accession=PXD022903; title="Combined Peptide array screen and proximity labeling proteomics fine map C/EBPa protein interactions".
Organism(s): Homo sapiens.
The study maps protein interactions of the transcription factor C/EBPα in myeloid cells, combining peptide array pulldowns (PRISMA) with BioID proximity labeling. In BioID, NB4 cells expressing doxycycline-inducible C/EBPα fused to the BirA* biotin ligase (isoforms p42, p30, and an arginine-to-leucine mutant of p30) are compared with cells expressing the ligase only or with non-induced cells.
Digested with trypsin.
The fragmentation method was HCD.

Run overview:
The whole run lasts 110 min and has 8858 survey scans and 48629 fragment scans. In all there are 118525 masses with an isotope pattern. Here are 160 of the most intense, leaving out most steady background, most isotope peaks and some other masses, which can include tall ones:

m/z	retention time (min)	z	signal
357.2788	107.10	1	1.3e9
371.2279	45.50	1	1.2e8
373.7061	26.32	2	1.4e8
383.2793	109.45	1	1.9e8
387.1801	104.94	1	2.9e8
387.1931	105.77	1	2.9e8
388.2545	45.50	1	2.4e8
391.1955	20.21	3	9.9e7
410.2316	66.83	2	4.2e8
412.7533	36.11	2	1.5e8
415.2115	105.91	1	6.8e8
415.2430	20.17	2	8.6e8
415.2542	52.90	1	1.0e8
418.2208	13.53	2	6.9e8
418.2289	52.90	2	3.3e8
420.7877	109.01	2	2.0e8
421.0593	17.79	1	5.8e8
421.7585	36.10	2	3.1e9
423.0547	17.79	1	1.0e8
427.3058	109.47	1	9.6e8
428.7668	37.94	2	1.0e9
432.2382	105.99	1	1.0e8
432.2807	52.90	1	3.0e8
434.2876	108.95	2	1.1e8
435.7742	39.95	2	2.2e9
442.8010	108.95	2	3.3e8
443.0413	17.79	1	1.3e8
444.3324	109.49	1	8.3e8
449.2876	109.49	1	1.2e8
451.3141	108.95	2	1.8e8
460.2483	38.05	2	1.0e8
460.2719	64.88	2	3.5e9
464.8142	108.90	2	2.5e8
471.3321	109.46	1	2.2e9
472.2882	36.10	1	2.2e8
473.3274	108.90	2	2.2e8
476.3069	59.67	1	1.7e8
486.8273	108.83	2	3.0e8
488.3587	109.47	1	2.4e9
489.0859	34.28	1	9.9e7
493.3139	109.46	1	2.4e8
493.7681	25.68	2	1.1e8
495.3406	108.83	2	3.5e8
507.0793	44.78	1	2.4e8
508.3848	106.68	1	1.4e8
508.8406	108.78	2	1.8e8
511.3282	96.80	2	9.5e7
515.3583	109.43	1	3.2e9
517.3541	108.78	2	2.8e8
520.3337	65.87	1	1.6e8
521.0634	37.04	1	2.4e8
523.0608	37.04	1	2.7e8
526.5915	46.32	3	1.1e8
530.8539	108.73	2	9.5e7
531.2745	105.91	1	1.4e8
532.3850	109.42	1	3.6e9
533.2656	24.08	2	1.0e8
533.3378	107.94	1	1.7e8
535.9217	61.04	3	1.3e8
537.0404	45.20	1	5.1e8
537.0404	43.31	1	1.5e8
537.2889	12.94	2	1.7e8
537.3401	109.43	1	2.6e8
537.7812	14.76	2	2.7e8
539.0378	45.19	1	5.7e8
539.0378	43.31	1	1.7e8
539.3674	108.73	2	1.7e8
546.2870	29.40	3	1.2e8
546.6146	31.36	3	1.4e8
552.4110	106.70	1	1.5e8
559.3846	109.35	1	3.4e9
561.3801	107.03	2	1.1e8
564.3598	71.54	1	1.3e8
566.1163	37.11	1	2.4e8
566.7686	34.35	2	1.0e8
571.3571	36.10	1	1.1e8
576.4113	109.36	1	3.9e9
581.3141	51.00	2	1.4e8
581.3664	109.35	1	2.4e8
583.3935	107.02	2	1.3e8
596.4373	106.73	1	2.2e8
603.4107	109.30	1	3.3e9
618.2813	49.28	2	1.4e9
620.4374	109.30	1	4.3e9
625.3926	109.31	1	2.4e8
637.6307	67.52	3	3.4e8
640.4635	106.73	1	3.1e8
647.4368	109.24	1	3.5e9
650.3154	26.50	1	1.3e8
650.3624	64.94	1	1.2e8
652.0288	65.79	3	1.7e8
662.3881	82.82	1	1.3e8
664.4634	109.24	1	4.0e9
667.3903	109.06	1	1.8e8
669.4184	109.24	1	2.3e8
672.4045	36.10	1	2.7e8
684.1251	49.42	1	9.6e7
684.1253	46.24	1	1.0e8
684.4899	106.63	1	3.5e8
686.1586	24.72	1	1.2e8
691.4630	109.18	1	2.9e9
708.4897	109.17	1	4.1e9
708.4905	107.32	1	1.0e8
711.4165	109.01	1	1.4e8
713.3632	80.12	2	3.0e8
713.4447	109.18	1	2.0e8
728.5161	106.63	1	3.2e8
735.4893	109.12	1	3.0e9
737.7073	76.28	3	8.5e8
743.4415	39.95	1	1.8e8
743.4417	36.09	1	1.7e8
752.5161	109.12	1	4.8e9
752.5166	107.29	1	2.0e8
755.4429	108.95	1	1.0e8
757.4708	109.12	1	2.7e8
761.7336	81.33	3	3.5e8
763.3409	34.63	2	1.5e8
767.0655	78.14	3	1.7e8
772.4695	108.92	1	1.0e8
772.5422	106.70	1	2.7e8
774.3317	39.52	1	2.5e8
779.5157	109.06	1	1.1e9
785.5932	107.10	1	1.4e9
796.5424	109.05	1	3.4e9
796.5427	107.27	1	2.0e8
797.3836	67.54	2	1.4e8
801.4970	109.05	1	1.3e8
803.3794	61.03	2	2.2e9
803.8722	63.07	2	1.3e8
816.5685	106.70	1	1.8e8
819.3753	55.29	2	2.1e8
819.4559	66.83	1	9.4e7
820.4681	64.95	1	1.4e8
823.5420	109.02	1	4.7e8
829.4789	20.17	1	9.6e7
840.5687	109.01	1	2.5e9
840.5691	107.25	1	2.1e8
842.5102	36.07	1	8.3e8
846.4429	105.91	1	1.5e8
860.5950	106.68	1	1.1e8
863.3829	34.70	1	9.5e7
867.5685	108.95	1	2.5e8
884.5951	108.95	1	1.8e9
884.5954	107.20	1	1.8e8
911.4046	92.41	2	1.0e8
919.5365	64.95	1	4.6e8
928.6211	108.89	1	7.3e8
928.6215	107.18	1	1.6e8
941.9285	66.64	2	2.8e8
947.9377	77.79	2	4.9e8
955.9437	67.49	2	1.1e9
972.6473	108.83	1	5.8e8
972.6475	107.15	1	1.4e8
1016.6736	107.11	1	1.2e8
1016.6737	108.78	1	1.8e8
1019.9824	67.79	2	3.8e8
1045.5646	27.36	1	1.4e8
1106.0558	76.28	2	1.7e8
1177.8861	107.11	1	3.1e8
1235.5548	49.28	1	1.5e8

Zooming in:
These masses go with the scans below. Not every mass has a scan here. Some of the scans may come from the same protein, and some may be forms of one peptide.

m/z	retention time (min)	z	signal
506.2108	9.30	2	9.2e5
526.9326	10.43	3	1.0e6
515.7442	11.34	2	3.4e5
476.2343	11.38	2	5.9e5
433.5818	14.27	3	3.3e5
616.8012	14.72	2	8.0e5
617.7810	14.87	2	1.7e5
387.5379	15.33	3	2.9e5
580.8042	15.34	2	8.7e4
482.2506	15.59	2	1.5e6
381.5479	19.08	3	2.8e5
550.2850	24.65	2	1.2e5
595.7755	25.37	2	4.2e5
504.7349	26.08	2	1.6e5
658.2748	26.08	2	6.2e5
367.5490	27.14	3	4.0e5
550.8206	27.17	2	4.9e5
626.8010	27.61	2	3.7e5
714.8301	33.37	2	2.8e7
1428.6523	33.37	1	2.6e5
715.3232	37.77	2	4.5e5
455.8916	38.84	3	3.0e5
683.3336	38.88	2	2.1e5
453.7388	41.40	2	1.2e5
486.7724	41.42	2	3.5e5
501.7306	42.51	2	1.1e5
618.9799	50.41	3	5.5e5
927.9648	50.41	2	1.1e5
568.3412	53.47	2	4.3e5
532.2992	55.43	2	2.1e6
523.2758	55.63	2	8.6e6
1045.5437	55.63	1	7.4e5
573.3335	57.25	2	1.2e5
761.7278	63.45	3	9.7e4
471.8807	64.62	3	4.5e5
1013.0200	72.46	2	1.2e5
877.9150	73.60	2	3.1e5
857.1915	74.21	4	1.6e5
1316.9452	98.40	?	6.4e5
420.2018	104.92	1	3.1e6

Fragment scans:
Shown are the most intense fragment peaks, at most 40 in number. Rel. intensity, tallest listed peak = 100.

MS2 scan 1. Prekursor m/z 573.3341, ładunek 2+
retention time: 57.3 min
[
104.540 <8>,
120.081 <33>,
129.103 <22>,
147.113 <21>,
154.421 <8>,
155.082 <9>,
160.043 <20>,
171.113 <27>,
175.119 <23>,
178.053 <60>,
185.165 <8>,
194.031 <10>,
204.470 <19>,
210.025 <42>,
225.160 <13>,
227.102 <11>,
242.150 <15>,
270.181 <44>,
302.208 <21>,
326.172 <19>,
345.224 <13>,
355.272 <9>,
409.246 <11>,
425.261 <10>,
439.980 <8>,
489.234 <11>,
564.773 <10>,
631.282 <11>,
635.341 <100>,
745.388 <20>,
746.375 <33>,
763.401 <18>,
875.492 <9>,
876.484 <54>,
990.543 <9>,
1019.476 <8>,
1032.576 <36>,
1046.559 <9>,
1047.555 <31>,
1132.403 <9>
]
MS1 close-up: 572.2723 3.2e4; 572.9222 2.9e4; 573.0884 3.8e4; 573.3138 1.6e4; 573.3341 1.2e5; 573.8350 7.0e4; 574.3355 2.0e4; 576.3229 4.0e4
ID: LGVLQPEVYK
Confidence: 0.99
From: Breast cancer type 1 susceptibility protein (BRCA1, P38398)
Identified fragments:
635.341  y(5)+
876.484  y(7)+
270.181  b(3)+
1032.576  y(9)+
746.375  y(6)-NH3+
171.113  b(2)+
129.103  y(1)-H2O+
147.113  y(1)+
745.388  y(6)-H2O+
326.172  PEV internal
763.401  y(6)+
242.150  LQ internal
489.234  PEVY internal
409.246  y(3)+
227.102  PE internal

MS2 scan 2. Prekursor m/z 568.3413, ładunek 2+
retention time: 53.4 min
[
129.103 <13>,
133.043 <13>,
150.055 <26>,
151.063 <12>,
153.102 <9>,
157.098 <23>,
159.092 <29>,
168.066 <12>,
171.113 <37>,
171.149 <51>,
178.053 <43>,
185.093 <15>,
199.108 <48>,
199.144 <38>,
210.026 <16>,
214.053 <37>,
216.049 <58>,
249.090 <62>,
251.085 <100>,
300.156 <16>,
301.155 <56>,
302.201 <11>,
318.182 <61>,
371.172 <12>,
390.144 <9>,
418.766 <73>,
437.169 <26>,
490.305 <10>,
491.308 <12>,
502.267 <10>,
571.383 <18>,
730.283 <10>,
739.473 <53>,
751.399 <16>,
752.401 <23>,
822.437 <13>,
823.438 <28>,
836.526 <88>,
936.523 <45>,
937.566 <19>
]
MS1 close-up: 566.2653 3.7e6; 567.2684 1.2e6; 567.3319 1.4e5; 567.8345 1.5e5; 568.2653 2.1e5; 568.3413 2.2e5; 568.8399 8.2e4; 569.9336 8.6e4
ID: TPTPPAPTLLK
Confidence: 0.90
From: Nuclear receptor coactivator 6 (NCOA6, Q14686)
Identified fragments:
836.526  y(8)+
418.766  y(8)++
739.473  y(7)+
199.108  b(2)+
171.113  a(2)+
937.566  y(9)+
571.383  y(5)+
300.156  b(3)+
129.103  y(1)-H2O+

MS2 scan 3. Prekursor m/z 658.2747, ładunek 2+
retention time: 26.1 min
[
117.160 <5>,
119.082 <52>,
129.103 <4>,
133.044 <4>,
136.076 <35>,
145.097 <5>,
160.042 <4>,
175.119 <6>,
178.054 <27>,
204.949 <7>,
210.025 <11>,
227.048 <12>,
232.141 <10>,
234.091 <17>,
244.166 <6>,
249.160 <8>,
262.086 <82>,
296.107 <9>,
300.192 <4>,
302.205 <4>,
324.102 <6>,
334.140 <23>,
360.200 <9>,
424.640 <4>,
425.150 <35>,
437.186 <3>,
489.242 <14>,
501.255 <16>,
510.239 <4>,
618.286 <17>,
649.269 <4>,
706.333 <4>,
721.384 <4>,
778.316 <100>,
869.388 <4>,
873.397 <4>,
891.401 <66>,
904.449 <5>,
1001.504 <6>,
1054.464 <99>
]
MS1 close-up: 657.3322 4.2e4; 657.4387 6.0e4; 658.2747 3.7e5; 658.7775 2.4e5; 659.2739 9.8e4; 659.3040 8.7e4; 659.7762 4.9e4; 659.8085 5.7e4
ID: TC(cam)YIC(cam)EEQGR
Confidence: 0.99
From: Protein AF-17 (MLLT6, P55198)
Identified fragments:
778.316  y(6)+
1054.464  y(8)+
262.086  b(2)+
891.401  y(7)+
136.076  imm. Y
425.150  b(3)+
234.091  a(2)+
618.286  y(5)+
489.242  y(4)+
232.141  y(2)+
360.200  y(3)+
296.107  C(cam)Y-CO internal
175.119  y(1)+
324.102  C(cam)Y internal
873.397  y(7)-H2O+
649.269  parent-H2O++
133.044  imm. C(cam)
437.186  C(cam)YI internal

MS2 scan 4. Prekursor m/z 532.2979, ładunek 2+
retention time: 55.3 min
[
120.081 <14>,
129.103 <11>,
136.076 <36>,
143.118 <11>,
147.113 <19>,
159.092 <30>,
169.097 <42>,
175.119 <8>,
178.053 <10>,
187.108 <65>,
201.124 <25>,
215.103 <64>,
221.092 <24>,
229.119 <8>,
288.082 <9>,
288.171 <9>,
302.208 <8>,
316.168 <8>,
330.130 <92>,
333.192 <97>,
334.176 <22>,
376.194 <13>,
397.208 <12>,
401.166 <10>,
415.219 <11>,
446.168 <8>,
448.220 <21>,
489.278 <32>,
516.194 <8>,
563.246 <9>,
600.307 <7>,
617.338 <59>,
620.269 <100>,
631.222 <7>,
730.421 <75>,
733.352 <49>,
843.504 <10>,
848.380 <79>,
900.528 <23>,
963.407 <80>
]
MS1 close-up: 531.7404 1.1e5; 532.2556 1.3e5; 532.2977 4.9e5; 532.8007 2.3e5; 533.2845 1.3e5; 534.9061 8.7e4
ID: YGILQINSR
Confidence: 0.99
From: Lysozyme C (LYZ, P00698, Gallus gallus), a common contaminant
Identified fragments:
730.421  y(6)+
617.338  y(5)+
136.076  imm. Y
489.278  y(4)+
221.092  b(2)+
900.528  y(8)+
334.176  b(3)+
376.194  y(3)+
843.504  y(7)+
316.168  b(3)-H2O+
175.119  y(1)+
600.307  y(5)-NH3+

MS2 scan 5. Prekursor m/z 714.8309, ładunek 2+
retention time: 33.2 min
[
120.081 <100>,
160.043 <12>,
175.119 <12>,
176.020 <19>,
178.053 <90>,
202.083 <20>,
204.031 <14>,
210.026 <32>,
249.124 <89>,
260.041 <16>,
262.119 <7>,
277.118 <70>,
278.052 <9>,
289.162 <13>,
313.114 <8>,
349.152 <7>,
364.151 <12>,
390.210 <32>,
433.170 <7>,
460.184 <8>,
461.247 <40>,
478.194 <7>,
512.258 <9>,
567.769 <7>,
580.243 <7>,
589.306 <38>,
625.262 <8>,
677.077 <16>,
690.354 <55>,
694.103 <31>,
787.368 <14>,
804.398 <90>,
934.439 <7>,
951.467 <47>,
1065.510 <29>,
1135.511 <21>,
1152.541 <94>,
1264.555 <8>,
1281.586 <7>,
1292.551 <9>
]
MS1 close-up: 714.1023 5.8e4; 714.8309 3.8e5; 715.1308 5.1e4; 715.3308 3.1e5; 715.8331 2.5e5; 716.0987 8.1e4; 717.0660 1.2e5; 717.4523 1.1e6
ID: FESNFNTQATNR
Confidence: 0.99
From: Lysozyme C (LYZ, P00698, Gallus gallus), a common contaminant
Identified fragments:
120.081  imm. F
1152.541  y(10)+
804.398  y(7)+
249.124  a(2)+
277.118  b(2)+
690.354  y(6)+
951.467  y(8)+
461.247  y(4)+
589.306  y(5)+
390.210  y(3)+
1065.510  y(9)+
1135.511  y(10)-NH3+
202.083  SN internal
787.368  y(7)-NH3+
289.162  y(2)+
364.151  b(3)+
175.119  y(1)+
460.184  b(4)-H2O+
625.262  b(5)+
1264.555  y(11)-NH3+
349.152  SNF internal
934.439  y(8)-NH3+
262.119  NF internal
567.769  y(10)-H2O++
478.194  b(4)+
1281.586  y(11)+

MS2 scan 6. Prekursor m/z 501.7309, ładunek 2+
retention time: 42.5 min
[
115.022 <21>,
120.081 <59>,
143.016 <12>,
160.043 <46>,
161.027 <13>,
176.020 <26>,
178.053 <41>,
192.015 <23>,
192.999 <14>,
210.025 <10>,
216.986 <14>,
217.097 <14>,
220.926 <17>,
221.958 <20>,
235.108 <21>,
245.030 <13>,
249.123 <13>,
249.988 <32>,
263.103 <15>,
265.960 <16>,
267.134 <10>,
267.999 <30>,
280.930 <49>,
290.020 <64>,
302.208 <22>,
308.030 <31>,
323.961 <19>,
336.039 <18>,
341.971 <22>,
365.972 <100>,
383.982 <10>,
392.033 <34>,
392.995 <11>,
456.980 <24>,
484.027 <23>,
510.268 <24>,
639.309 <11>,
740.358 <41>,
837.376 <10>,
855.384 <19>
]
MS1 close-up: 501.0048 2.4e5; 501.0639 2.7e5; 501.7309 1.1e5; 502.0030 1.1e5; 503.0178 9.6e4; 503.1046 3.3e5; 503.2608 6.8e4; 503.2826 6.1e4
ID: FDTEFTSR
Confidence: 0.90
From: Ribosomal protein S6 kinase alpha-1 (RPS6KA1, Q15418)
Identified fragments:
120.081  imm. F
740.358  y(6)+
510.268  y(4)+
235.108  a(2)+
855.384  y(7)+
263.103  b(2)+
639.309  y(5)+
837.376  y(7)-H2O+

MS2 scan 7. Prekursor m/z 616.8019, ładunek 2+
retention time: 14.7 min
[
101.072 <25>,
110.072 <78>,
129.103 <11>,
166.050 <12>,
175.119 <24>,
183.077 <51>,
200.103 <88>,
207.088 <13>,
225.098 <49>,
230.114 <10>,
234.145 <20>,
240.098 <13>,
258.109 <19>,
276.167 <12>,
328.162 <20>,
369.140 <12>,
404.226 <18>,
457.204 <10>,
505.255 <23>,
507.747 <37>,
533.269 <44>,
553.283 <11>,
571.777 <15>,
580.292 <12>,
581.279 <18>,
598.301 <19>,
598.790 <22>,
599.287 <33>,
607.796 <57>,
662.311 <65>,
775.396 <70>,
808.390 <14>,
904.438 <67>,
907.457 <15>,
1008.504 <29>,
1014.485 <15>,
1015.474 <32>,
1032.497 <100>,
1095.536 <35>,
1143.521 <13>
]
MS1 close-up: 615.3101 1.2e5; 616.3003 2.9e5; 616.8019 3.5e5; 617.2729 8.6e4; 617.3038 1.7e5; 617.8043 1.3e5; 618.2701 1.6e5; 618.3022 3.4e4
ID: HSTVATEC(cam)LSK
Confidence: 0.95
From: Breast cancer type 1 susceptibility protein (BRCA1, P38398)
Identified fragments:
110.072  imm. H
607.796  parent-H2O++
225.098  b(2)+
1095.536  y(10)+
1008.504  y(9)+
234.145  y(2)+
907.457  y(8)+
808.390  y(7)+
207.088  b(2)-H2O+
129.103  y(1)-H2O+
Apparently also in the isolation window: AQQELEEQTR, charge 2, m/z 616.30; its peaks: y(1)+ 175.119, b(2)+ 200.103, y(2)+ 276.167, b(3)+ 328.162, y(3)+ 404.226, b(4)+ 457.204, y(4)+ 533.269, y(5)+ 662.311, y(6)+ 775.396, y(7)+ 904.438, y(8)+ 1032.497

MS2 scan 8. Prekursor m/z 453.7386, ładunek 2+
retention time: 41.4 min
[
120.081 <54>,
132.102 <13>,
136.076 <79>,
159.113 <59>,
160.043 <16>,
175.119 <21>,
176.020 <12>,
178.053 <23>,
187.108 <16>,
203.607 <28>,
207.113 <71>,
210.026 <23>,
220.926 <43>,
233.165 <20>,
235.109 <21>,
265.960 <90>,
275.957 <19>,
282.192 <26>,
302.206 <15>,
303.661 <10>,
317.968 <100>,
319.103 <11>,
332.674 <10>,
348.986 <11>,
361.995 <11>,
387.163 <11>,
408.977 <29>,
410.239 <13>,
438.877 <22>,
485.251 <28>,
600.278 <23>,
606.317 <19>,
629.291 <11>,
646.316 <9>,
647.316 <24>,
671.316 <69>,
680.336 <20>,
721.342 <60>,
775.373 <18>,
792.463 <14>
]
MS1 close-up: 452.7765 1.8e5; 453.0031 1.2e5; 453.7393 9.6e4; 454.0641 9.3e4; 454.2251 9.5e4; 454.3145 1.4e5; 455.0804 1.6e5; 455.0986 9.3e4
ID: FIRDDQL
Confidence: 0.85
From: Leucine-rich melanocyte differentiation-associated protein (LRMDA, Q9H2I8)
Identified fragments:
120.081  imm. F
647.316  b(5)+
233.165  a(2)+
775.373  b(6)+
132.102  y(1)+
629.291  y(5)-NH3+
646.316  y(5)+

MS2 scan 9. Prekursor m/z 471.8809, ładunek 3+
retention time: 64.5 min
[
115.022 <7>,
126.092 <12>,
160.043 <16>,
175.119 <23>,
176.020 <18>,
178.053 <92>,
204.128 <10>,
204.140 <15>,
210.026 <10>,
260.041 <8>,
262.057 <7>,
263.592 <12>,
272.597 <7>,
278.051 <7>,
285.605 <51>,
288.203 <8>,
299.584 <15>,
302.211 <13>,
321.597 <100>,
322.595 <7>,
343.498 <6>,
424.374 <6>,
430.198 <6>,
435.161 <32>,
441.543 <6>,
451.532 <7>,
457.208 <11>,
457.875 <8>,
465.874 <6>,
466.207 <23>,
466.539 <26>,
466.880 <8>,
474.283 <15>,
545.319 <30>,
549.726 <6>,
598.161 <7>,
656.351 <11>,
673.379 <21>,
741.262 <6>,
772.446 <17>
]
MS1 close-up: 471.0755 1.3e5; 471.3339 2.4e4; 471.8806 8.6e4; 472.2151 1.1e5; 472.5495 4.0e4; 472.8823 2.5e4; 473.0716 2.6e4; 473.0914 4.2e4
ID: C(cam)KGT(ph)DVQAWIR
Confidence: 0.85
From: Lysozyme C (LYZ, P00698, Gallus gallus), a common contaminant
Identified fragments:
321.597  b(5)++
435.161  b(7)++
545.319  y(4)+
466.539  parent-NH3+++ isotope
466.207  parent-NH3+++
175.119  y(1)+
673.379  y(5)+
772.446  y(6)+
474.283  y(3)+
656.351  y(5)-NH3+
288.203  y(2)+
465.874  parent-H2O+++
741.262  b(6)+

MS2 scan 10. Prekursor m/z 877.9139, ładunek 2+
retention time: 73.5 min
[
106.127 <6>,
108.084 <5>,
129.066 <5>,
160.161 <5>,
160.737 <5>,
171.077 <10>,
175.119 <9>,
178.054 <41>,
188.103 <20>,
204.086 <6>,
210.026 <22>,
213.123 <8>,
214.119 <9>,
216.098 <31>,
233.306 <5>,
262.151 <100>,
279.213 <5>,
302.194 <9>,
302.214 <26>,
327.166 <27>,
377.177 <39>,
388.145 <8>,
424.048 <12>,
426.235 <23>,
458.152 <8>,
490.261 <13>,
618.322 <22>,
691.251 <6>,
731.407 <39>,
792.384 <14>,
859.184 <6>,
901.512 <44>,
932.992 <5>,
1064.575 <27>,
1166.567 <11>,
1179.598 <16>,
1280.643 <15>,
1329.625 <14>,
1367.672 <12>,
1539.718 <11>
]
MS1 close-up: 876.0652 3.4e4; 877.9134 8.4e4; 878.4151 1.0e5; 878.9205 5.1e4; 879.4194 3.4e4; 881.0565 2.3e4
ID: NTDGSTDYGILQIN(deam)SR
Confidence: 0.99
From: Lysozyme C (LYZ, P00698, Gallus gallus), a common contaminant
Identified fragments:
262.151  y(2)+
901.512  y(8)+
731.407  y(6)+
377.177  y(3)+
216.098  b(2)+
1064.575  y(9)+
618.322  y(5)+
188.103  a(2)+
1179.598  y(10)+
1280.643  y(11)+
490.261  y(4)+
1367.672  y(12)+
1539.718  y(14)+
175.119  y(1)+
388.145  b(4)+
458.152  b(5)-NH3+
691.251  b(7)+

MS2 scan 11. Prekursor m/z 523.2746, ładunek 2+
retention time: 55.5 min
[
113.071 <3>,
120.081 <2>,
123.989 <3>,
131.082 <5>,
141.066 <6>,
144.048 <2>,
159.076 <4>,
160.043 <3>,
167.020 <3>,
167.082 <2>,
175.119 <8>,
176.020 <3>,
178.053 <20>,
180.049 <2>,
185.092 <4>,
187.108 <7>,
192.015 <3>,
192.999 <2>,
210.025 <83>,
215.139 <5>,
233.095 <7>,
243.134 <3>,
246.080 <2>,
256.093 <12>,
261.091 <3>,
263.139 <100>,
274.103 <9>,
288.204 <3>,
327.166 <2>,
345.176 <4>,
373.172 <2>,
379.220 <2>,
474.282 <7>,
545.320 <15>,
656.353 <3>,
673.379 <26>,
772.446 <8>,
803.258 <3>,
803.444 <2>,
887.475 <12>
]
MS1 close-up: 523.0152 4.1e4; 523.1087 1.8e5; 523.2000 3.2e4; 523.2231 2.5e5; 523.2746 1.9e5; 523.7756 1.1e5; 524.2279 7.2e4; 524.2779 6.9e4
Against scan 9, this peptide measures about 368.09 Da lighter. Shared peaks include that scan's y(1)+, y(2)+, y(3)+, y(4)+, y(5)+ and y(6)+. Shifted by that mass: scan 9's b(6)+ to 373.172 (b(4)+ here).
ID: GTDVQAWIR
Confidence: 0.99
From: Lysozyme C (LYZ, P00698, Gallus gallus), a common contaminant
Identified fragments:
673.379  y(5)+
545.320  y(4)+
256.093  b(3)-H2O+
887.475  y(7)+
274.103  b(3)+
175.119  y(1)+
772.446  y(6)+
474.282  y(3)+
141.066  b(2)-H2O+
131.082  a(2)+
159.076  b(2)+
345.176  a(4)+
288.204  y(2)+
656.353  y(5)-NH3+
373.172  b(4)+

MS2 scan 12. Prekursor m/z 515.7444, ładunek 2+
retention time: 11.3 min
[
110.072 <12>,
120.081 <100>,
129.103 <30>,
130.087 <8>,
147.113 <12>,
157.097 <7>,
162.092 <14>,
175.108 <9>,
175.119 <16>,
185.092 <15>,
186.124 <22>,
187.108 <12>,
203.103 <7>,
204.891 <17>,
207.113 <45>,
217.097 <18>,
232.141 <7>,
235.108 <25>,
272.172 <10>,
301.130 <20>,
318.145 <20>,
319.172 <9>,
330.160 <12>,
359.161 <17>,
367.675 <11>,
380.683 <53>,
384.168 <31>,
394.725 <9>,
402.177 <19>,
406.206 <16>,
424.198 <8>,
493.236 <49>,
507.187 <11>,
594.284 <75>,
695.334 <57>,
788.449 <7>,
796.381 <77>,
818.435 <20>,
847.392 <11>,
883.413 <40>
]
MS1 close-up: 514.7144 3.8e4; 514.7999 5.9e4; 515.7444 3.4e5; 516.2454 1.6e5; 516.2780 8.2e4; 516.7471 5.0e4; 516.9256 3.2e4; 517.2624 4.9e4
ID: FSTTTSSSGR
Confidence: 0.99
From: Protein AF-17 (MLLT6, P55198)
Identified fragments:
120.081  imm. F
796.381  y(8)+
594.284  y(6)+
695.334  y(7)+
493.236  y(5)+
207.113  a(2)+
883.413  y(9)+
235.108  b(2)+
318.145  b(3)-H2O+
217.097  b(2)-H2O+
406.206  y(4)+
175.119  y(1)+
185.092  TT-H2O internal
319.172  y(3)+
175.108  TT-CO internal
203.103  TT internal
232.141  y(2)+

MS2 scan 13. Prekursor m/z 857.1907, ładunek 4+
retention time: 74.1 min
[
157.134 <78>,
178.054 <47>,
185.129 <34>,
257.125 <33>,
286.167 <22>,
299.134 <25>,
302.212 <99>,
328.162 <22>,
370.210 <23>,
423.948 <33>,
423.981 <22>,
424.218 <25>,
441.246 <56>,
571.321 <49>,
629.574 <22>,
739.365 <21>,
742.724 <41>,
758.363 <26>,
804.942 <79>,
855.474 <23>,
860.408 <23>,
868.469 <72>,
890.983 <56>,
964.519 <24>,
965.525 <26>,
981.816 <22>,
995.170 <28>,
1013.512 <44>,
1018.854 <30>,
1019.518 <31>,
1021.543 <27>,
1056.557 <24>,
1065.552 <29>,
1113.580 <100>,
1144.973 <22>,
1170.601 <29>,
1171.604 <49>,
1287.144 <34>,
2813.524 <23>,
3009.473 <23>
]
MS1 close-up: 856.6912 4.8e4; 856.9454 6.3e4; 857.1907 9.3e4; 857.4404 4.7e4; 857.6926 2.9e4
ID: AIGQAPSNLTMNPSNFATPQTHKLDSVVVNSGK picked at isotope +2
Confidence: 0.85
From: Nuclear receptor coactivator 6 (NCOA6, Q14686)
Identified fragments:
1113.580  y(21)++
804.942  y(15)++
157.134  a(2)+
890.983  y(17)++
441.246  b(5)+
742.724  y(21)+++
185.129  b(2)+
257.125  GQA internal
1018.854  y(29)+++
1170.601  y(22)++
995.170  y(28)+++
1021.543  y(19)++
299.134  PSN internal
424.218  b(5)-NH3+
964.519  y(18)++
370.210  b(4)+
855.474  y(16)++

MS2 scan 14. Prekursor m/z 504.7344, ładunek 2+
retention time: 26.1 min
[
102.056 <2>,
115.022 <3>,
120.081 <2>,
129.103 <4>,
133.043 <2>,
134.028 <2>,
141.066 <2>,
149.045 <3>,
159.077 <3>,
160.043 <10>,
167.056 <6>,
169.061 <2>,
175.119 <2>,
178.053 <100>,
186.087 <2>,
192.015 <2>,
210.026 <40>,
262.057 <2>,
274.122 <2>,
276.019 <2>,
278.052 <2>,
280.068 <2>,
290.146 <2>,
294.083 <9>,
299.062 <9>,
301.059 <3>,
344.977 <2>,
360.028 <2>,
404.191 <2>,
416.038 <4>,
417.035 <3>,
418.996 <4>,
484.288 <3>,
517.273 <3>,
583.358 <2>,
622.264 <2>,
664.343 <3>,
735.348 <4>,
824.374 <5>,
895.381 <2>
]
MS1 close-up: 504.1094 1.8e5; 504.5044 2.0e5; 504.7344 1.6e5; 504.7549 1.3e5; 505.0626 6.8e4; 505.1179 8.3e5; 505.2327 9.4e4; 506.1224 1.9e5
ID: IC(cam)IEC(cam)GTR
Confidence: 0.90
From: Histone-lysine N-methyltransferase 2C (KMT2C, Q8NEZ4)
Identified fragments:
735.348  y(6)+
175.119  y(1)+
895.381  y(7)+
622.264  y(5)+
274.122  b(2)+
102.056  imm. E
133.043  imm. C(cam)

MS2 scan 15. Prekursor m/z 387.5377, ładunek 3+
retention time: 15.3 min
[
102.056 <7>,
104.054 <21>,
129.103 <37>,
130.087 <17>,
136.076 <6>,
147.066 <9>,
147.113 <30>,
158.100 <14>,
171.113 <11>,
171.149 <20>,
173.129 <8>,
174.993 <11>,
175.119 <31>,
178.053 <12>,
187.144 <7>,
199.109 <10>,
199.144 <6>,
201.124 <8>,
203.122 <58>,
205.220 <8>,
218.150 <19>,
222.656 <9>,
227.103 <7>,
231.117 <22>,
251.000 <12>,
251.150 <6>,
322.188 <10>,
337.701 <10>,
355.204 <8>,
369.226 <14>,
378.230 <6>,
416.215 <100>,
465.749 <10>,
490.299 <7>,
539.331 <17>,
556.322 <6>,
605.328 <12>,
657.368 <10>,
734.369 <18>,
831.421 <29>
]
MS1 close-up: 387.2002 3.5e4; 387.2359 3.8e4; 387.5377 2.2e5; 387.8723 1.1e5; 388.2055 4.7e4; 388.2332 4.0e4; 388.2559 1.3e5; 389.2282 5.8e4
ID: MVVPEDQSKK
Confidence: 0.99
From: Nuclear receptor coactivator 6 (NCOA6, Q14686)
Identified fragments:
416.215  y(7)++
203.122  a(2)+
129.103  y(1)-H2O+
147.113  y(1)+
831.421  y(7)+
231.117  b(2)+
104.054  imm. M
171.149  VV-CO internal
734.369  y(6)+
130.087  y(1)-NH3+
605.328  y(5)+
465.749  y(8)++
199.109  PE-CO internal
102.056  imm. E
227.103  PE internal
490.299  y(4)+
199.144  VV internal

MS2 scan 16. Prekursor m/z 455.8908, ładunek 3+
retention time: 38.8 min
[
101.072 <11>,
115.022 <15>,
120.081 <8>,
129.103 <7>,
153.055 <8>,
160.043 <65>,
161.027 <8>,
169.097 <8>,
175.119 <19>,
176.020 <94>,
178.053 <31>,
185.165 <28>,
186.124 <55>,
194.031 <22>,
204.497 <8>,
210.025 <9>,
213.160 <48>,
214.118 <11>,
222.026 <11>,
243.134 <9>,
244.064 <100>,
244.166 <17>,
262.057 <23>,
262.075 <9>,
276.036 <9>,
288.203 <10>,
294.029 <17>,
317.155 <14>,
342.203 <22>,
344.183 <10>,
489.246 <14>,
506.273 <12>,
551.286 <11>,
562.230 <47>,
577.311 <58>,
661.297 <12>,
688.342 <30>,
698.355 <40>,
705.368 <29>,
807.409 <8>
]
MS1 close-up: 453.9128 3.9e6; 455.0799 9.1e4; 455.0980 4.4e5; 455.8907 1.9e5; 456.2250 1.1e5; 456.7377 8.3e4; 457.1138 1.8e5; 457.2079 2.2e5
ID: C(cam)KGTDVQAW(diox)IR
Confidence: 0.90
From: Lysozyme C (LYZ, P00698, Gallus gallus), a common contaminant
Identified fragments:
577.311  y(4)+
562.230  b(5)+
688.342  y(5)-NH3+
705.368  y(5)+
175.119  y(1)+
489.246  y(3)-NH3+
506.273  y(3)+
661.297  b(6)+
101.072  imm. Q
288.203  y(2)+

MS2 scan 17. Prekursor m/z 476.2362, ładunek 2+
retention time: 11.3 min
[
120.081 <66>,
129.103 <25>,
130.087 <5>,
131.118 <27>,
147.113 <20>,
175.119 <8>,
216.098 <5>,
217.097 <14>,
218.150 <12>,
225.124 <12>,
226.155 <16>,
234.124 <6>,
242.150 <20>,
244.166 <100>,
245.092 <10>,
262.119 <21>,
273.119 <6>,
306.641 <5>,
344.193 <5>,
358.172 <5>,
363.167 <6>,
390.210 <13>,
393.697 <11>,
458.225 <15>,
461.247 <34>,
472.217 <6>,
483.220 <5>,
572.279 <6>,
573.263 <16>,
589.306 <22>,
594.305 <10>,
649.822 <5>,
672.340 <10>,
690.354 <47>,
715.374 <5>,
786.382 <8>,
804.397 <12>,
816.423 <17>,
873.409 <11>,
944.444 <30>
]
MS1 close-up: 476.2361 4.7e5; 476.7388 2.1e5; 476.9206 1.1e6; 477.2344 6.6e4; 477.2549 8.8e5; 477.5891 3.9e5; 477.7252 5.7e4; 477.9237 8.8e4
Against scan 5, this peptide measures about 477.19 Da lighter. Recurring here: scan 5's y(1)+, y(3)+, y(4)+, y(5)+, y(6)+ and y(7)+.
ID: FNTQATNR
Confidence: 0.99
From: Lysozyme C (LYZ, P00698, Gallus gallus), a common contaminant
Identified fragments:
120.081  imm. F
690.354  y(6)+
461.247  y(4)+
589.306  y(5)+
262.119  b(2)+
390.210  y(3)+
804.397  y(7)+
393.697  y(7)-H2O++
672.340  y(6)-H2O+
245.092  b(2)-NH3+
786.382  y(7)-H2O+
175.119  y(1)+
234.124  a(2)+
572.279  y(5)-NH3+
363.167  b(3)+
216.098  NT internal

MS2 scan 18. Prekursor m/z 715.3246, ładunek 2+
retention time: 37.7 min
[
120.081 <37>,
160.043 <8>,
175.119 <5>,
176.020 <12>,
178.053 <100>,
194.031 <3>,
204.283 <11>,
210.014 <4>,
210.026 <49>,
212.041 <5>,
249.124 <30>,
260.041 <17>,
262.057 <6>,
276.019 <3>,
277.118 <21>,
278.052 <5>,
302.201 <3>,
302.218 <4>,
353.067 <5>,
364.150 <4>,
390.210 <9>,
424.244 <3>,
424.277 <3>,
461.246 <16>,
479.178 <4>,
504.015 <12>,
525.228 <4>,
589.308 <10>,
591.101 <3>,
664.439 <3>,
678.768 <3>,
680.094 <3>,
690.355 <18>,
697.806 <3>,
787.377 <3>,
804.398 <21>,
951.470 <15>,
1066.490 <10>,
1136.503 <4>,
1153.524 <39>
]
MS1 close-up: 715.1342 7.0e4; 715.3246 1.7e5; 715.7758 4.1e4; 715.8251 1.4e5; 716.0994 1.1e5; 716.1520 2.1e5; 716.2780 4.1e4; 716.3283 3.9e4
Against scan 5, this peptide measures about 0.99 Da heavier. The peaks in common include scan 5's b(3)+, y(1)+, y(3)+, y(4)+, y(5)+, y(6)+, y(7)+ and y(8)+. Moved by the same mass: that scan's b(4)+ to 479.178, y(9)+ to 1066.490, y(10)+ to 1153.524.
ID: FESN(deam)FNTQATNR
Confidence: 0.99
From: Lysozyme C (LYZ, P00698, Gallus gallus), a common contaminant
Identified fragments:
1153.524  y(10)+
120.081  imm. F
249.124  a(2)+
277.118  b(2)+
804.398  y(7)+
690.355  y(6)+
461.246  y(4)+
951.470  y(8)+
589.308  y(5)+
1066.490  y(9)+
390.210  y(3)+
175.119  y(1)+
1136.503  y(10)-NH3+
479.178  b(4)+
364.150  b(3)+
787.377  y(7)-NH3+

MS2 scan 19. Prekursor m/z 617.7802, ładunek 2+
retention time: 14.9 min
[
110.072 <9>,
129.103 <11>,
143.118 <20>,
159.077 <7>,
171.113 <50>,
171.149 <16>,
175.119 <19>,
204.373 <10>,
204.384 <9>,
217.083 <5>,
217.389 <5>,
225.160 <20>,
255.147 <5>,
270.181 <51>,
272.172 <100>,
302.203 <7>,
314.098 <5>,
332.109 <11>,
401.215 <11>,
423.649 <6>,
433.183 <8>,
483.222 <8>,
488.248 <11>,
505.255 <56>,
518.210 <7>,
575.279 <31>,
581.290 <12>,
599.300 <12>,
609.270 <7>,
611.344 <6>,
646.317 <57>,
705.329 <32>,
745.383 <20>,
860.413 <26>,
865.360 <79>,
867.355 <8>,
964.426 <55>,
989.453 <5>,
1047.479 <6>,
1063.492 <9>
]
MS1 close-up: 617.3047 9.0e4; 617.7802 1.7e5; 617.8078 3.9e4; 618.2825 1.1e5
ID: ASSEDVASSPER
Confidence: 0.98
From: Leucine-rich melanocyte differentiation-associated protein (LRMDA, Q9H2I8)
Identified fragments:
646.317  y(6)+
575.279  y(5)+
860.413  y(8)+
745.383  y(7)+
175.119  y(1)+
488.248  y(4)+
401.215  y(3)+
332.109  SED internal
609.270  parent-NH3++
159.077  b(2)+
989.453  y(9)+
314.098  SED-H2O internal

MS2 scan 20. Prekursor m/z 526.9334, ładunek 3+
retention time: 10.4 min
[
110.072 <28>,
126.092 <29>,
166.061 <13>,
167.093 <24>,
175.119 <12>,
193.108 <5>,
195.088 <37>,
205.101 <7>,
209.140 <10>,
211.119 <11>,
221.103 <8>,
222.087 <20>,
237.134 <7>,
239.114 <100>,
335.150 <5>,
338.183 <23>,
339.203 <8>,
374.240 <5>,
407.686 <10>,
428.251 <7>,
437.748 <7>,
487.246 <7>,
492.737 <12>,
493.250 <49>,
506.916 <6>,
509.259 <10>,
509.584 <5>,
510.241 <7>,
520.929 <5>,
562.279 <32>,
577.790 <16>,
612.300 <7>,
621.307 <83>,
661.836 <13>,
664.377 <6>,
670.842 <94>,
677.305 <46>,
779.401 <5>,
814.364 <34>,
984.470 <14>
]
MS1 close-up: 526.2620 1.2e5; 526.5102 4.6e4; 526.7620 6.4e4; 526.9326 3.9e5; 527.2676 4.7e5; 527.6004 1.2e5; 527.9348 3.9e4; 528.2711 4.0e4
ID: HVTSTNKESEKYR
Confidence: 0.98
From: Tubulointerstitial nephritis antigen (TINAG, Q9UJW2)
Identified fragments:
621.307  b(11)++
110.072  imm. H
338.183  b(3)+
577.790  y(9)++
984.470  b(9)+
175.119  y(1)+
492.737  b(9)++
209.140  a(2)+
612.300  b(11)-H2O++
237.134  b(2)+
520.929  parent-H2O+++

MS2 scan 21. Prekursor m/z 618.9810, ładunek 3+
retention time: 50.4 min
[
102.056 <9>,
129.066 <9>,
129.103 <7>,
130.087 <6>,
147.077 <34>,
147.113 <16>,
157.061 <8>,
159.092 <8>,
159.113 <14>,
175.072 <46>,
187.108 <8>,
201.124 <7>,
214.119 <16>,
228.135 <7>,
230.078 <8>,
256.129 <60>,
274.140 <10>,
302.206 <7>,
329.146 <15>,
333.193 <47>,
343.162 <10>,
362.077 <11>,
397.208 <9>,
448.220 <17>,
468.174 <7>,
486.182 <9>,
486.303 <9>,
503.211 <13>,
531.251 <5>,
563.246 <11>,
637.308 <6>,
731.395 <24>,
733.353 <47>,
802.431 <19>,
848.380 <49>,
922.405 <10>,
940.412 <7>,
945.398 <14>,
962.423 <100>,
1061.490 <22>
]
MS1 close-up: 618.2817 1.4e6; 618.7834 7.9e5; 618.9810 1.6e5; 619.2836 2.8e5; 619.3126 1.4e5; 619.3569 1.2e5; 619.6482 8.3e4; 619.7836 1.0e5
ID: SNHGGIASESLAGGLVEEK
Confidence: 0.90
From: Nuclear receptor coactivator 6 (NCOA6, Q14686)
Identified fragments:
731.395  y(7)+
802.431  y(8)+
147.113  y(1)+
922.405  b(10)-H2O+
102.056  imm. E
940.412  b(10)+
129.103  y(1)-H2O+
637.308  b(7)+
130.087  y(1)-NH3+
Apparently also in the isolation window: SSVNDIGDDWK, charge 2, m/z 618.28; its peaks: b(2)+ 175.072, b(3)+ 274.140, y(2)+ 333.193, y(3)+ 448.220, b(5)+ 503.211, y(4)+ 563.246, y(6)+ 733.353, y(7)+ 848.380, y(8)+ 962.423, y(9)+ 1061.490

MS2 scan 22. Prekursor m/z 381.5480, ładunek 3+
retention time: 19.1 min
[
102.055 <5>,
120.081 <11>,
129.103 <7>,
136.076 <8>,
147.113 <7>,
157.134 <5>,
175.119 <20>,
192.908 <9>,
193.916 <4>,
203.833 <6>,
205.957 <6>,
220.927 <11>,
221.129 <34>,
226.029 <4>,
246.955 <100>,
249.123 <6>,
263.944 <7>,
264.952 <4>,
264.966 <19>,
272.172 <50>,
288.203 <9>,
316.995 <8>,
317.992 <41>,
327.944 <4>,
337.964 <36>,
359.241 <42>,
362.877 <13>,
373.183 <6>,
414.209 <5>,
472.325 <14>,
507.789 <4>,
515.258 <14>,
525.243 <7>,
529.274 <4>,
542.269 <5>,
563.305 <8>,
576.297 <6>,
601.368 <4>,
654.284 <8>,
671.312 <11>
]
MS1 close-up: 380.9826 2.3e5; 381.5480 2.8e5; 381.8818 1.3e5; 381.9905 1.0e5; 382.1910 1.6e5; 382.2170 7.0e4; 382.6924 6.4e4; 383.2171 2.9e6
ID: QREQEIALR
Confidence: 0.99
From: GRB10-interacting GYF protein 2 (GIGYF2, Q6Y7W6)
Identified fragments:
359.241  y(3)+
175.119  y(1)+
472.325  y(4)+
671.312  b(5)+
288.203  y(2)+
654.284  b(5)-NH3+
525.243  b(4)-NH3+
542.269  b(4)+
102.055  imm. E
414.209  b(3)+
601.368  y(5)+
507.789  y(8)++

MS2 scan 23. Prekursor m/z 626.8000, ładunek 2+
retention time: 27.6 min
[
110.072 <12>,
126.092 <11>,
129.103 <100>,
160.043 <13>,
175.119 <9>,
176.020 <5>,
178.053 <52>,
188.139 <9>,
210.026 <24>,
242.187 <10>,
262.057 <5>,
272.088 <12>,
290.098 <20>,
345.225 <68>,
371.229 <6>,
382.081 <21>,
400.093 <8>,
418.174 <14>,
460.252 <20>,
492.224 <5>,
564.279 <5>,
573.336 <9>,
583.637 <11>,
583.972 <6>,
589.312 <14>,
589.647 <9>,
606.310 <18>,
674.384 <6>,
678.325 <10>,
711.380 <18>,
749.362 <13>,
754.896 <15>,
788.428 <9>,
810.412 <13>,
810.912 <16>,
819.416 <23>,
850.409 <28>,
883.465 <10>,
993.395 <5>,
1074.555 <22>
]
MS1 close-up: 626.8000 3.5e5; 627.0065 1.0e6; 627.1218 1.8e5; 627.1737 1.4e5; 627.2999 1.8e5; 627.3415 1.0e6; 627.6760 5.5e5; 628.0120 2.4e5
ID: SSDITASVNC(cam)AK
Confidence: 0.90
From: Lysozyme C (LYZ, P00698, Gallus gallus), a common contaminant
Identified fragments:
129.103  y(1)-H2O+
850.409  y(8)+
290.098  b(3)+
749.362  y(7)+
272.088  b(3)-H2O+
678.325  y(6)+
492.224  y(4)+

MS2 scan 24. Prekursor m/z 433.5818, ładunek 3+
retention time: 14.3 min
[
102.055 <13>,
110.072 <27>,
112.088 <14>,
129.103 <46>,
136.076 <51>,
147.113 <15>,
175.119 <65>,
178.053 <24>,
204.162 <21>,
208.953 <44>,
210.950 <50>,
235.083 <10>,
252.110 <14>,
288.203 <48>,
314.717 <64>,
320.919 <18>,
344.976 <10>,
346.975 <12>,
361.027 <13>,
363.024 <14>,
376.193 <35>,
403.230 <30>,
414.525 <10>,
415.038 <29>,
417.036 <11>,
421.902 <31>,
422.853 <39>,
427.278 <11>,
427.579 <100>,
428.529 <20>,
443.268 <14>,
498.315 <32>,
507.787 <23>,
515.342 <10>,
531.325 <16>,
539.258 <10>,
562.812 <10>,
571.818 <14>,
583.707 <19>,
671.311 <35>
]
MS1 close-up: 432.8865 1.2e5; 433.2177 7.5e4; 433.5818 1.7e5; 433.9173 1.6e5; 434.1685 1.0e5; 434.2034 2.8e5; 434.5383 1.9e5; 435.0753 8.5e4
Compared with scan 22, the neutral mass is about 156.10 Da heavier. Shared peaks include scan 22's b(5)+ and y(1)+. Shifted by that mass: scan 22's y(3)+ to 515.342 (y(4)+ here).
ID: QREQEIALRR
Confidence: 0.99
From: GRB10-interacting GYF protein 2 (GIGYF2, Q6Y7W6)
Identified fragments:
427.579  parent-H2O+++
175.119  y(1)+
314.717  y(5)++
671.311  b(5)+
498.315  y(4)-NH3+
507.787  y(8)++
112.088  imm. R-NH3
443.268  y(7)++
102.055  imm. E
427.278  y(3)-NH3+
515.342  y(4)+
562.812  b(9)++

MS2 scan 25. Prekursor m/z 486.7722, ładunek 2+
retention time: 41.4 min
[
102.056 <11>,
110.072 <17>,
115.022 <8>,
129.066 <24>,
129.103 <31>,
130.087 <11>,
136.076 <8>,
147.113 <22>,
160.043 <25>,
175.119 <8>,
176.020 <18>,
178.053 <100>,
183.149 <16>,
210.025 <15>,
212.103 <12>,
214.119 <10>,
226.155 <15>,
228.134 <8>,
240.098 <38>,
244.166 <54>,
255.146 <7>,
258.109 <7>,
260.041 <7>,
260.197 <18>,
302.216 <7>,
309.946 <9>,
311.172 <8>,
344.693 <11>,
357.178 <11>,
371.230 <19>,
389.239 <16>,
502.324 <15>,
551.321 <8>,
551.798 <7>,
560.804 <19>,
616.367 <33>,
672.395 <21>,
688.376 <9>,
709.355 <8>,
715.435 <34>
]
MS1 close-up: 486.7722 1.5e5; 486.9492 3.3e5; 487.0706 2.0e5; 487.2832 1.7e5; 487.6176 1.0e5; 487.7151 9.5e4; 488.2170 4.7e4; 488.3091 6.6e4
ID: EQVNIELK
Confidence: 0.99
From: Nuclear receptor coactivator 6 (NCOA6, Q14686)
Identified fragments:
240.098  b(2)-H2O+
715.435  y(6)+
616.367  y(5)+
129.103  y(1)-H2O+
147.113  y(1)+
371.230  y(3)-H2O+
260.197  y(2)+
389.239  y(3)+
502.324  y(4)+
102.056  a(1)+
357.178  b(3)+
130.087  y(1)-NH3+
258.109  b(2)+

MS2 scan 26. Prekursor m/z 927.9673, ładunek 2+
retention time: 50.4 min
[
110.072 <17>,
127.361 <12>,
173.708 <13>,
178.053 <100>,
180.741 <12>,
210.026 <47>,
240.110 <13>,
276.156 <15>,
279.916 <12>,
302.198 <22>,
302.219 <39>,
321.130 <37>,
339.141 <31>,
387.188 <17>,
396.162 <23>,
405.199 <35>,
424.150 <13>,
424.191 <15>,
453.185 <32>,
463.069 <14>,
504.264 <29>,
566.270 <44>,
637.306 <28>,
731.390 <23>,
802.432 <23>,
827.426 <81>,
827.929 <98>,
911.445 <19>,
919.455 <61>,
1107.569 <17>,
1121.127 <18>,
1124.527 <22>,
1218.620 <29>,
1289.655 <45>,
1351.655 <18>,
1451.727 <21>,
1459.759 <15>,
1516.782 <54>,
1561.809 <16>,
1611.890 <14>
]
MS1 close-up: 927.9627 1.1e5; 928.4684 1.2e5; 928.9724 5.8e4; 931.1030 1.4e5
The same neutral mass as scan 21, in a different charge state and at about the same time. Shared peaks include that scan's b(7)+, y(7)+ and y(8)+.
ID: SNHGGIASESLAGGLVEEK
Confidence: 0.99
From: Nuclear receptor coactivator 6 (NCOA6, Q14686)
Identified fragments:
827.929  y(17)++ isotope
827.426  y(17)++
919.455  parent-NH3++
1516.782  y(16)+
1289.655  y(13)+
566.270  b(6)+
321.130  b(3)-H2O+
405.199  y(3)+
453.185  b(5)+
339.141  b(3)+
1218.620  y(12)+
504.264  y(4)+
637.306  b(7)+
731.390  y(7)+
396.162  b(4)+
802.432  y(8)+
1124.527  b(12)+
1351.655  b(15)+
387.188  y(3)-H2O+
110.072  imm. H
1459.759  y(15)+
276.156  y(2)+

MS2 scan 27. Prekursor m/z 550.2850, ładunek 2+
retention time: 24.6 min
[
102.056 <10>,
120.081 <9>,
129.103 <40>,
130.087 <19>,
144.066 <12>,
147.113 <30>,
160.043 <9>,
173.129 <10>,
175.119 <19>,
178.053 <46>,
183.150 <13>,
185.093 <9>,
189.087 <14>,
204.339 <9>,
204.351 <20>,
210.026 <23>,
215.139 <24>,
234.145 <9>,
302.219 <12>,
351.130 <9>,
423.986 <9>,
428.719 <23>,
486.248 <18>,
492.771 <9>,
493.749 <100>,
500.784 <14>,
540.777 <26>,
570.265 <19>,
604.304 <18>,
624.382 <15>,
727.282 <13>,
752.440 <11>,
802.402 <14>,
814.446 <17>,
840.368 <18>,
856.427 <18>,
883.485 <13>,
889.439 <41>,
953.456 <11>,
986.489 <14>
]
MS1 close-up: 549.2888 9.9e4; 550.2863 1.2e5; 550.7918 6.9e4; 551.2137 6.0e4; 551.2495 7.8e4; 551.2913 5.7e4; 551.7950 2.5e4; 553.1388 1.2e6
ID: DTMQHNLIK
Confidence: 0.99
From: Breast cancer type 1 susceptibility protein (BRCA1, P38398)
Identified fragments:
129.103  y(1)-H2O+
147.113  y(1)+
130.087  y(1)-NH3+
840.368  b(7)+
624.382  y(5)+
189.087  a(2)+
883.485  y(7)+
727.282  b(6)+
953.456  b(8)+
752.440  y(6)+
492.771  y(8)++

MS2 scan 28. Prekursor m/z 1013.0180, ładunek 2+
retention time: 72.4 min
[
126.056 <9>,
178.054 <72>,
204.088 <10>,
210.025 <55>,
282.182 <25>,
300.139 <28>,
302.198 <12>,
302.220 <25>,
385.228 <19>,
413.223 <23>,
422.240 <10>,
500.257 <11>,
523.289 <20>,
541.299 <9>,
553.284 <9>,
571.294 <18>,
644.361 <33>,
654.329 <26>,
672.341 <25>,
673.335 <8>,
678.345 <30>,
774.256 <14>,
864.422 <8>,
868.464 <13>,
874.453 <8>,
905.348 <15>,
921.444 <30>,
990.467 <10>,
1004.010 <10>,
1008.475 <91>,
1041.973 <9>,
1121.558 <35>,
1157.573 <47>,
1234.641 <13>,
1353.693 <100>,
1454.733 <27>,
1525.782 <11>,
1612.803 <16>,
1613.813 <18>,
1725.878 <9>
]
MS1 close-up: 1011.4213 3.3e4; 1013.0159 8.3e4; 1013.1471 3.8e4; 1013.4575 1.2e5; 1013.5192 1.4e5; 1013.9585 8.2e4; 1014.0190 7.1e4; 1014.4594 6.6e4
ID: MPALSATPVPADETPETGLK
Confidence: 0.90
From: Protein AF-17 (MLLT6, P55198)
Identified fragments:
1353.693  y(13)+
1157.573  y(11)+
644.361  y(6)+
300.139  b(3)+
1454.733  y(14)+
654.329  b(7)-H2O+
672.341  b(7)+
282.182  PAL internal
413.223  b(4)+
385.228  a(4)+
571.294  b(6)+
1613.813  y(16)+ isotope
1612.803  y(16)+
868.464  b(9)+
1525.782  y(15)+
500.257  b(5)+
1004.010  parent-H2O++
553.284  b(6)-H2O+
1725.878  y(17)+
541.299  PALSAT internal
874.453  y(8)+

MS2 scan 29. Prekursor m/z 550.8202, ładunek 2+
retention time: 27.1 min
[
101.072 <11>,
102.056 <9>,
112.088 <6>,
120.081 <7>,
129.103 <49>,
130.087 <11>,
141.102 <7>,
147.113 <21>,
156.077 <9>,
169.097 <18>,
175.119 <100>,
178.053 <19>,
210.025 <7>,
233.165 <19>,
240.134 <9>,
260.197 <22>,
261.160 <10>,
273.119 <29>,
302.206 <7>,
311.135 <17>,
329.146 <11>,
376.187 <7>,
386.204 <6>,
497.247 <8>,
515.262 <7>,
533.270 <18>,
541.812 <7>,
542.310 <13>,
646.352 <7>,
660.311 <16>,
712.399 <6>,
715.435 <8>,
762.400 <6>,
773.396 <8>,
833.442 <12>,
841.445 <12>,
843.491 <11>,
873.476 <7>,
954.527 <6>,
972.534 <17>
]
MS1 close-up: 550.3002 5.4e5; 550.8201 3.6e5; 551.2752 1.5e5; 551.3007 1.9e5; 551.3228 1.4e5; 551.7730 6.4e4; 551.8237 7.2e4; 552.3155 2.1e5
Against scan 25, this peptide measures about 128.10 Da heavier. The peaks in common include that scan's y(1)+, y(2)+ and y(6)+. Moved by the same mass: that scan's b(2)+ to 386.204 (b(3)+ here).
ID: KEQVNIELK
Confidence: 0.99
From: Nuclear receptor coactivator 6 (NCOA6, Q14686)
Identified fragments:
129.103  y(1)-H2O+
260.197  y(2)+
147.113  y(1)+
972.534  y(8)+
542.310  parent-NH3++
841.445  b(7)+
130.087  y(1)-NH3+
101.072  imm. Q
843.491  y(7)+
102.056  imm. E
240.134  b(2)-H2O+
715.435  y(6)+
541.812  parent-H2O++
712.399  b(6)+
954.527  b(8)+
386.204  b(3)+

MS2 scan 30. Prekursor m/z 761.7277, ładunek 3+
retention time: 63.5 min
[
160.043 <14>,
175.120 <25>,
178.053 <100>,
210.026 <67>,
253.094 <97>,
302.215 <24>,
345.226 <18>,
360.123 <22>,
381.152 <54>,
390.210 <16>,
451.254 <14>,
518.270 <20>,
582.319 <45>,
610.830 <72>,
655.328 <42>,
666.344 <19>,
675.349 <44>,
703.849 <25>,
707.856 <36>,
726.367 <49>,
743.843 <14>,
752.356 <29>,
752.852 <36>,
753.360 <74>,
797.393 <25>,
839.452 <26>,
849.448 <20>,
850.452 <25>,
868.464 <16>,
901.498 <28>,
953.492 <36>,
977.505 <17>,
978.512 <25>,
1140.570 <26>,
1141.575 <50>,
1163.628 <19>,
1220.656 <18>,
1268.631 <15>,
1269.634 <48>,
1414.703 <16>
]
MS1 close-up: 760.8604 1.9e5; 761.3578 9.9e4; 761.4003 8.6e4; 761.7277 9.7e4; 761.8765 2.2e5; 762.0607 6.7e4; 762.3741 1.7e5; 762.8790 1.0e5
ID: MPALSATPVPADETPETGLKEK picked at isotope +1
Confidence: 0.60
From: Protein AF-17 (MLLT6, P55198), if the peptide is right
Identified fragments:
1141.575  parent++
707.856  y(13)++
901.498  y(8)+
850.452  b(9)-H2O+
868.464  b(9)+
1414.703  y(13)+
451.254  y(8)++

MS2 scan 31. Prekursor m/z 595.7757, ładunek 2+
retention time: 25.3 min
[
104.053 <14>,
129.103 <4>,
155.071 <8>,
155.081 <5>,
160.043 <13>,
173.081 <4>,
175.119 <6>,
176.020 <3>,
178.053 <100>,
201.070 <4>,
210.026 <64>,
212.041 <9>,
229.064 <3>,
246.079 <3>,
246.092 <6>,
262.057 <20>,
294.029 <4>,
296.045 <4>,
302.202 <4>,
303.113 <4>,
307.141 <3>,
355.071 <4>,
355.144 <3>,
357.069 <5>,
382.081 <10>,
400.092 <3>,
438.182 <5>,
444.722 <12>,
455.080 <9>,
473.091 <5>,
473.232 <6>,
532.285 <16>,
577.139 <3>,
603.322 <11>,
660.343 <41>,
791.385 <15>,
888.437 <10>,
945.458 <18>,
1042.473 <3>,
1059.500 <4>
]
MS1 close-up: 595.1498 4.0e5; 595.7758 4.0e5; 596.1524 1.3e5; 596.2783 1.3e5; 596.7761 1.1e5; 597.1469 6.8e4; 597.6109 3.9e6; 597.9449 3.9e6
ID: MNGPMGAGNSVR
Confidence: 0.99
From: Nuclear receptor coactivator 6 (NCOA6, Q14686)
Identified fragments:
660.343  y(7)+
945.458  y(10)+
532.285  y(5)+
791.385  y(8)+
104.053  imm. M
444.722  y(9)++
603.322  y(6)+
888.437  y(9)+
473.232  y(10)++
175.119  y(1)+
246.092  b(2)+
1059.500  y(11)+
303.113  b(3)+
1042.473  y(11)-NH3+
229.064  b(2)-NH3+

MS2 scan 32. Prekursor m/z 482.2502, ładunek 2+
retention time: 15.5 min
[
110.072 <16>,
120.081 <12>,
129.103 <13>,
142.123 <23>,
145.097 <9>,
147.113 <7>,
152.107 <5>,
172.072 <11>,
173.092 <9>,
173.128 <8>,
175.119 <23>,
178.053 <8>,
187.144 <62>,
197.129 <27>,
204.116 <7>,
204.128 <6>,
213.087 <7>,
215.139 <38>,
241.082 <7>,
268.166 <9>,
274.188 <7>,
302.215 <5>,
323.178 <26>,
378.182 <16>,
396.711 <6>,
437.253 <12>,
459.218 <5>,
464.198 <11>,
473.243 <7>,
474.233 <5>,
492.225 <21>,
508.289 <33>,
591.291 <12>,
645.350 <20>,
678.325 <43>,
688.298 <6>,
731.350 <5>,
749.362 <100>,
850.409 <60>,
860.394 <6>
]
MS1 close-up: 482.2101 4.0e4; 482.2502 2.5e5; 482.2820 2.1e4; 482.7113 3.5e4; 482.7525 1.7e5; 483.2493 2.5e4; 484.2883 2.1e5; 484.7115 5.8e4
Compared with scan 23, this peptide measures about 289.10 Da lighter. The peaks in common include that scan's y(4)+, y(6)+, y(7)+ and y(8)+.
ID: ITASVNC(cam)AK
Confidence: 0.99
From: Lysozyme C (LYZ, P00698, Gallus gallus), a common contaminant
Identified fragments:
749.362  y(7)+
187.144  a(2)+
850.409  y(8)+
678.325  y(6)+
215.139  b(2)+
197.129  b(2)-H2O+
492.225  y(4)+
378.182  y(3)+
129.103  y(1)-H2O+
591.291  y(5)+
145.097  TA-CO internal
173.092  TA internal
268.166  b(3)-H2O+
147.113  y(1)+
473.243  parent-H2O++
731.350  y(7)-H2O+

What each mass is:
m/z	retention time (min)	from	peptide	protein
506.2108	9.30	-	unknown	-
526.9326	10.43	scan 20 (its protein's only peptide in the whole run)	HVTSTNKESEKYR	TINAG (rests on one peptide)
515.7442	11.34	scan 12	FSTTTSSSGR	MLLT6
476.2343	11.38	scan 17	FNTQATNR	LYZ of Gallus gallus, a contaminant
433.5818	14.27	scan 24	QREQEIALRR	GIGYF2
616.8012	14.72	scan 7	HSTVATEC(cam)LSK	BRCA1
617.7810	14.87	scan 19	ASSEDVASSPER	LRMDA
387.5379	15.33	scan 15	MVVPEDQSKK	NCOA6
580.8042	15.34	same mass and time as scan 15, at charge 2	MVVPEDQSKK	NCOA6
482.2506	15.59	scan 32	ITASVNC(cam)AK	LYZ of Gallus gallus, a contaminant
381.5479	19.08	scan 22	QREQEIALR	GIGYF2
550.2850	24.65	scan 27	DTMQHNLIK	BRCA1
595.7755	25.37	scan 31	MNGPMGAGNSVR	NCOA6
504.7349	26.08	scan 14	IC(cam)IEC(cam)GTR	KMT2C
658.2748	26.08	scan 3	TC(cam)YIC(cam)EEQGR	MLLT6
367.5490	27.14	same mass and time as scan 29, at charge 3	KEQVNIELK	NCOA6
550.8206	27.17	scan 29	KEQVNIELK	NCOA6
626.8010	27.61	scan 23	SSDITASVNC(cam)AK	LYZ of Gallus gallus, a contaminant
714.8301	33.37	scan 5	FESNFNTQATNR	LYZ of Gallus gallus, a contaminant
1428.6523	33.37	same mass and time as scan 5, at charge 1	FESNFNTQATNR	LYZ of Gallus gallus, a contaminant
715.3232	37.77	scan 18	FESN(deam)FNTQATNR	LYZ of Gallus gallus, a contaminant
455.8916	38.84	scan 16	C(cam)KGTDVQAW(diox)IR	LYZ of Gallus gallus, a contaminant
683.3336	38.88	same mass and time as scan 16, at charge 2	C(cam)KGTDVQAW(diox)IR	LYZ of Gallus gallus, a contaminant
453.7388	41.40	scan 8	FIRDDQL	LRMDA
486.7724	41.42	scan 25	EQVNIELK	NCOA6
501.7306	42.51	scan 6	FDTEFTSR	RPS6KA1
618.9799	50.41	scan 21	SNHGGIASESLAGGLVEEK	NCOA6
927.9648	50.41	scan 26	SNHGGIASESLAGGLVEEK	NCOA6
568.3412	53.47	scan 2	TPTPPAPTLLK	NCOA6
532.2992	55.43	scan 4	YGILQINSR	LYZ of Gallus gallus, a contaminant
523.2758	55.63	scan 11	GTDVQAWIR	LYZ of Gallus gallus, a contaminant
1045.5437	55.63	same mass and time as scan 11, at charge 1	GTDVQAWIR	LYZ of Gallus gallus, a contaminant
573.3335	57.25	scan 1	LGVLQPEVYK	BRCA1
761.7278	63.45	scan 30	MPALSATPVPADETPETGLKEK picked at isotope +1 (uncertain)	MLLT6, if the peptide is right
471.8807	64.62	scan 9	C(cam)KGT(ph)DVQAWIR	LYZ of Gallus gallus, a contaminant
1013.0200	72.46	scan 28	MPALSATPVPADETPETGLK	MLLT6
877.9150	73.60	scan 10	NTDGSTDYGILQIN(deam)SR	LYZ of Gallus gallus, a contaminant
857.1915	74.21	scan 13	AIGQAPSNLTMNPSNFATPQTHKLDSVVVNSGK picked at isotope +2	NCOA6
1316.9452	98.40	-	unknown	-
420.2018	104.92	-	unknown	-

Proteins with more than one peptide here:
- Scans 1, 7 and 27: 3 peptides of Breast cancer type 1 susceptibility protein (BRCA1, P38398). These scans cover residues 1086-1095, 1244-1254 and 1398-1406 of its 1863 residues.
- Scans 2, 13, 15, 21, 25, 26, 29 and 31: 7 peptides of Nuclear receptor coactivator 6 (NCOA6, Q14686). These scans cover residues 149-160, 1282-1314, 1434-1442, 1451-1460, 1878-1888 and 1935-1953 of its 2063 residues.
- Scans 3, 12 and 28: 3 peptides of Protein AF-17 (MLLT6, P55198). These scans cover residues 119-128, 409-418 and 445-464 of its 1093 residues. Scan 30 may belong here too.
- Scans 4, 5, 9, 10, 11, 16, 17, 18, 23 and 32: 8 peptides of Lysozyme C (LYZ, P00698, Gallus gallus), a common contaminant. These scans cover residues 52-79, 103-114 and 133-143 of its 147 residues.
- Scans 8 and 19: 2 peptides of Leucine-rich melanocyte differentiation-associated protein (LRMDA, Q9H2I8). These scans cover residues 145-156 and 192-198 of its 198 residues.
- Scans 22 and 24: 2 peptides of GRB10-interacting GYF protein 2 (GIGYF2, Q6Y7W6). These scans cover residues 797-806 of its 1299 residues.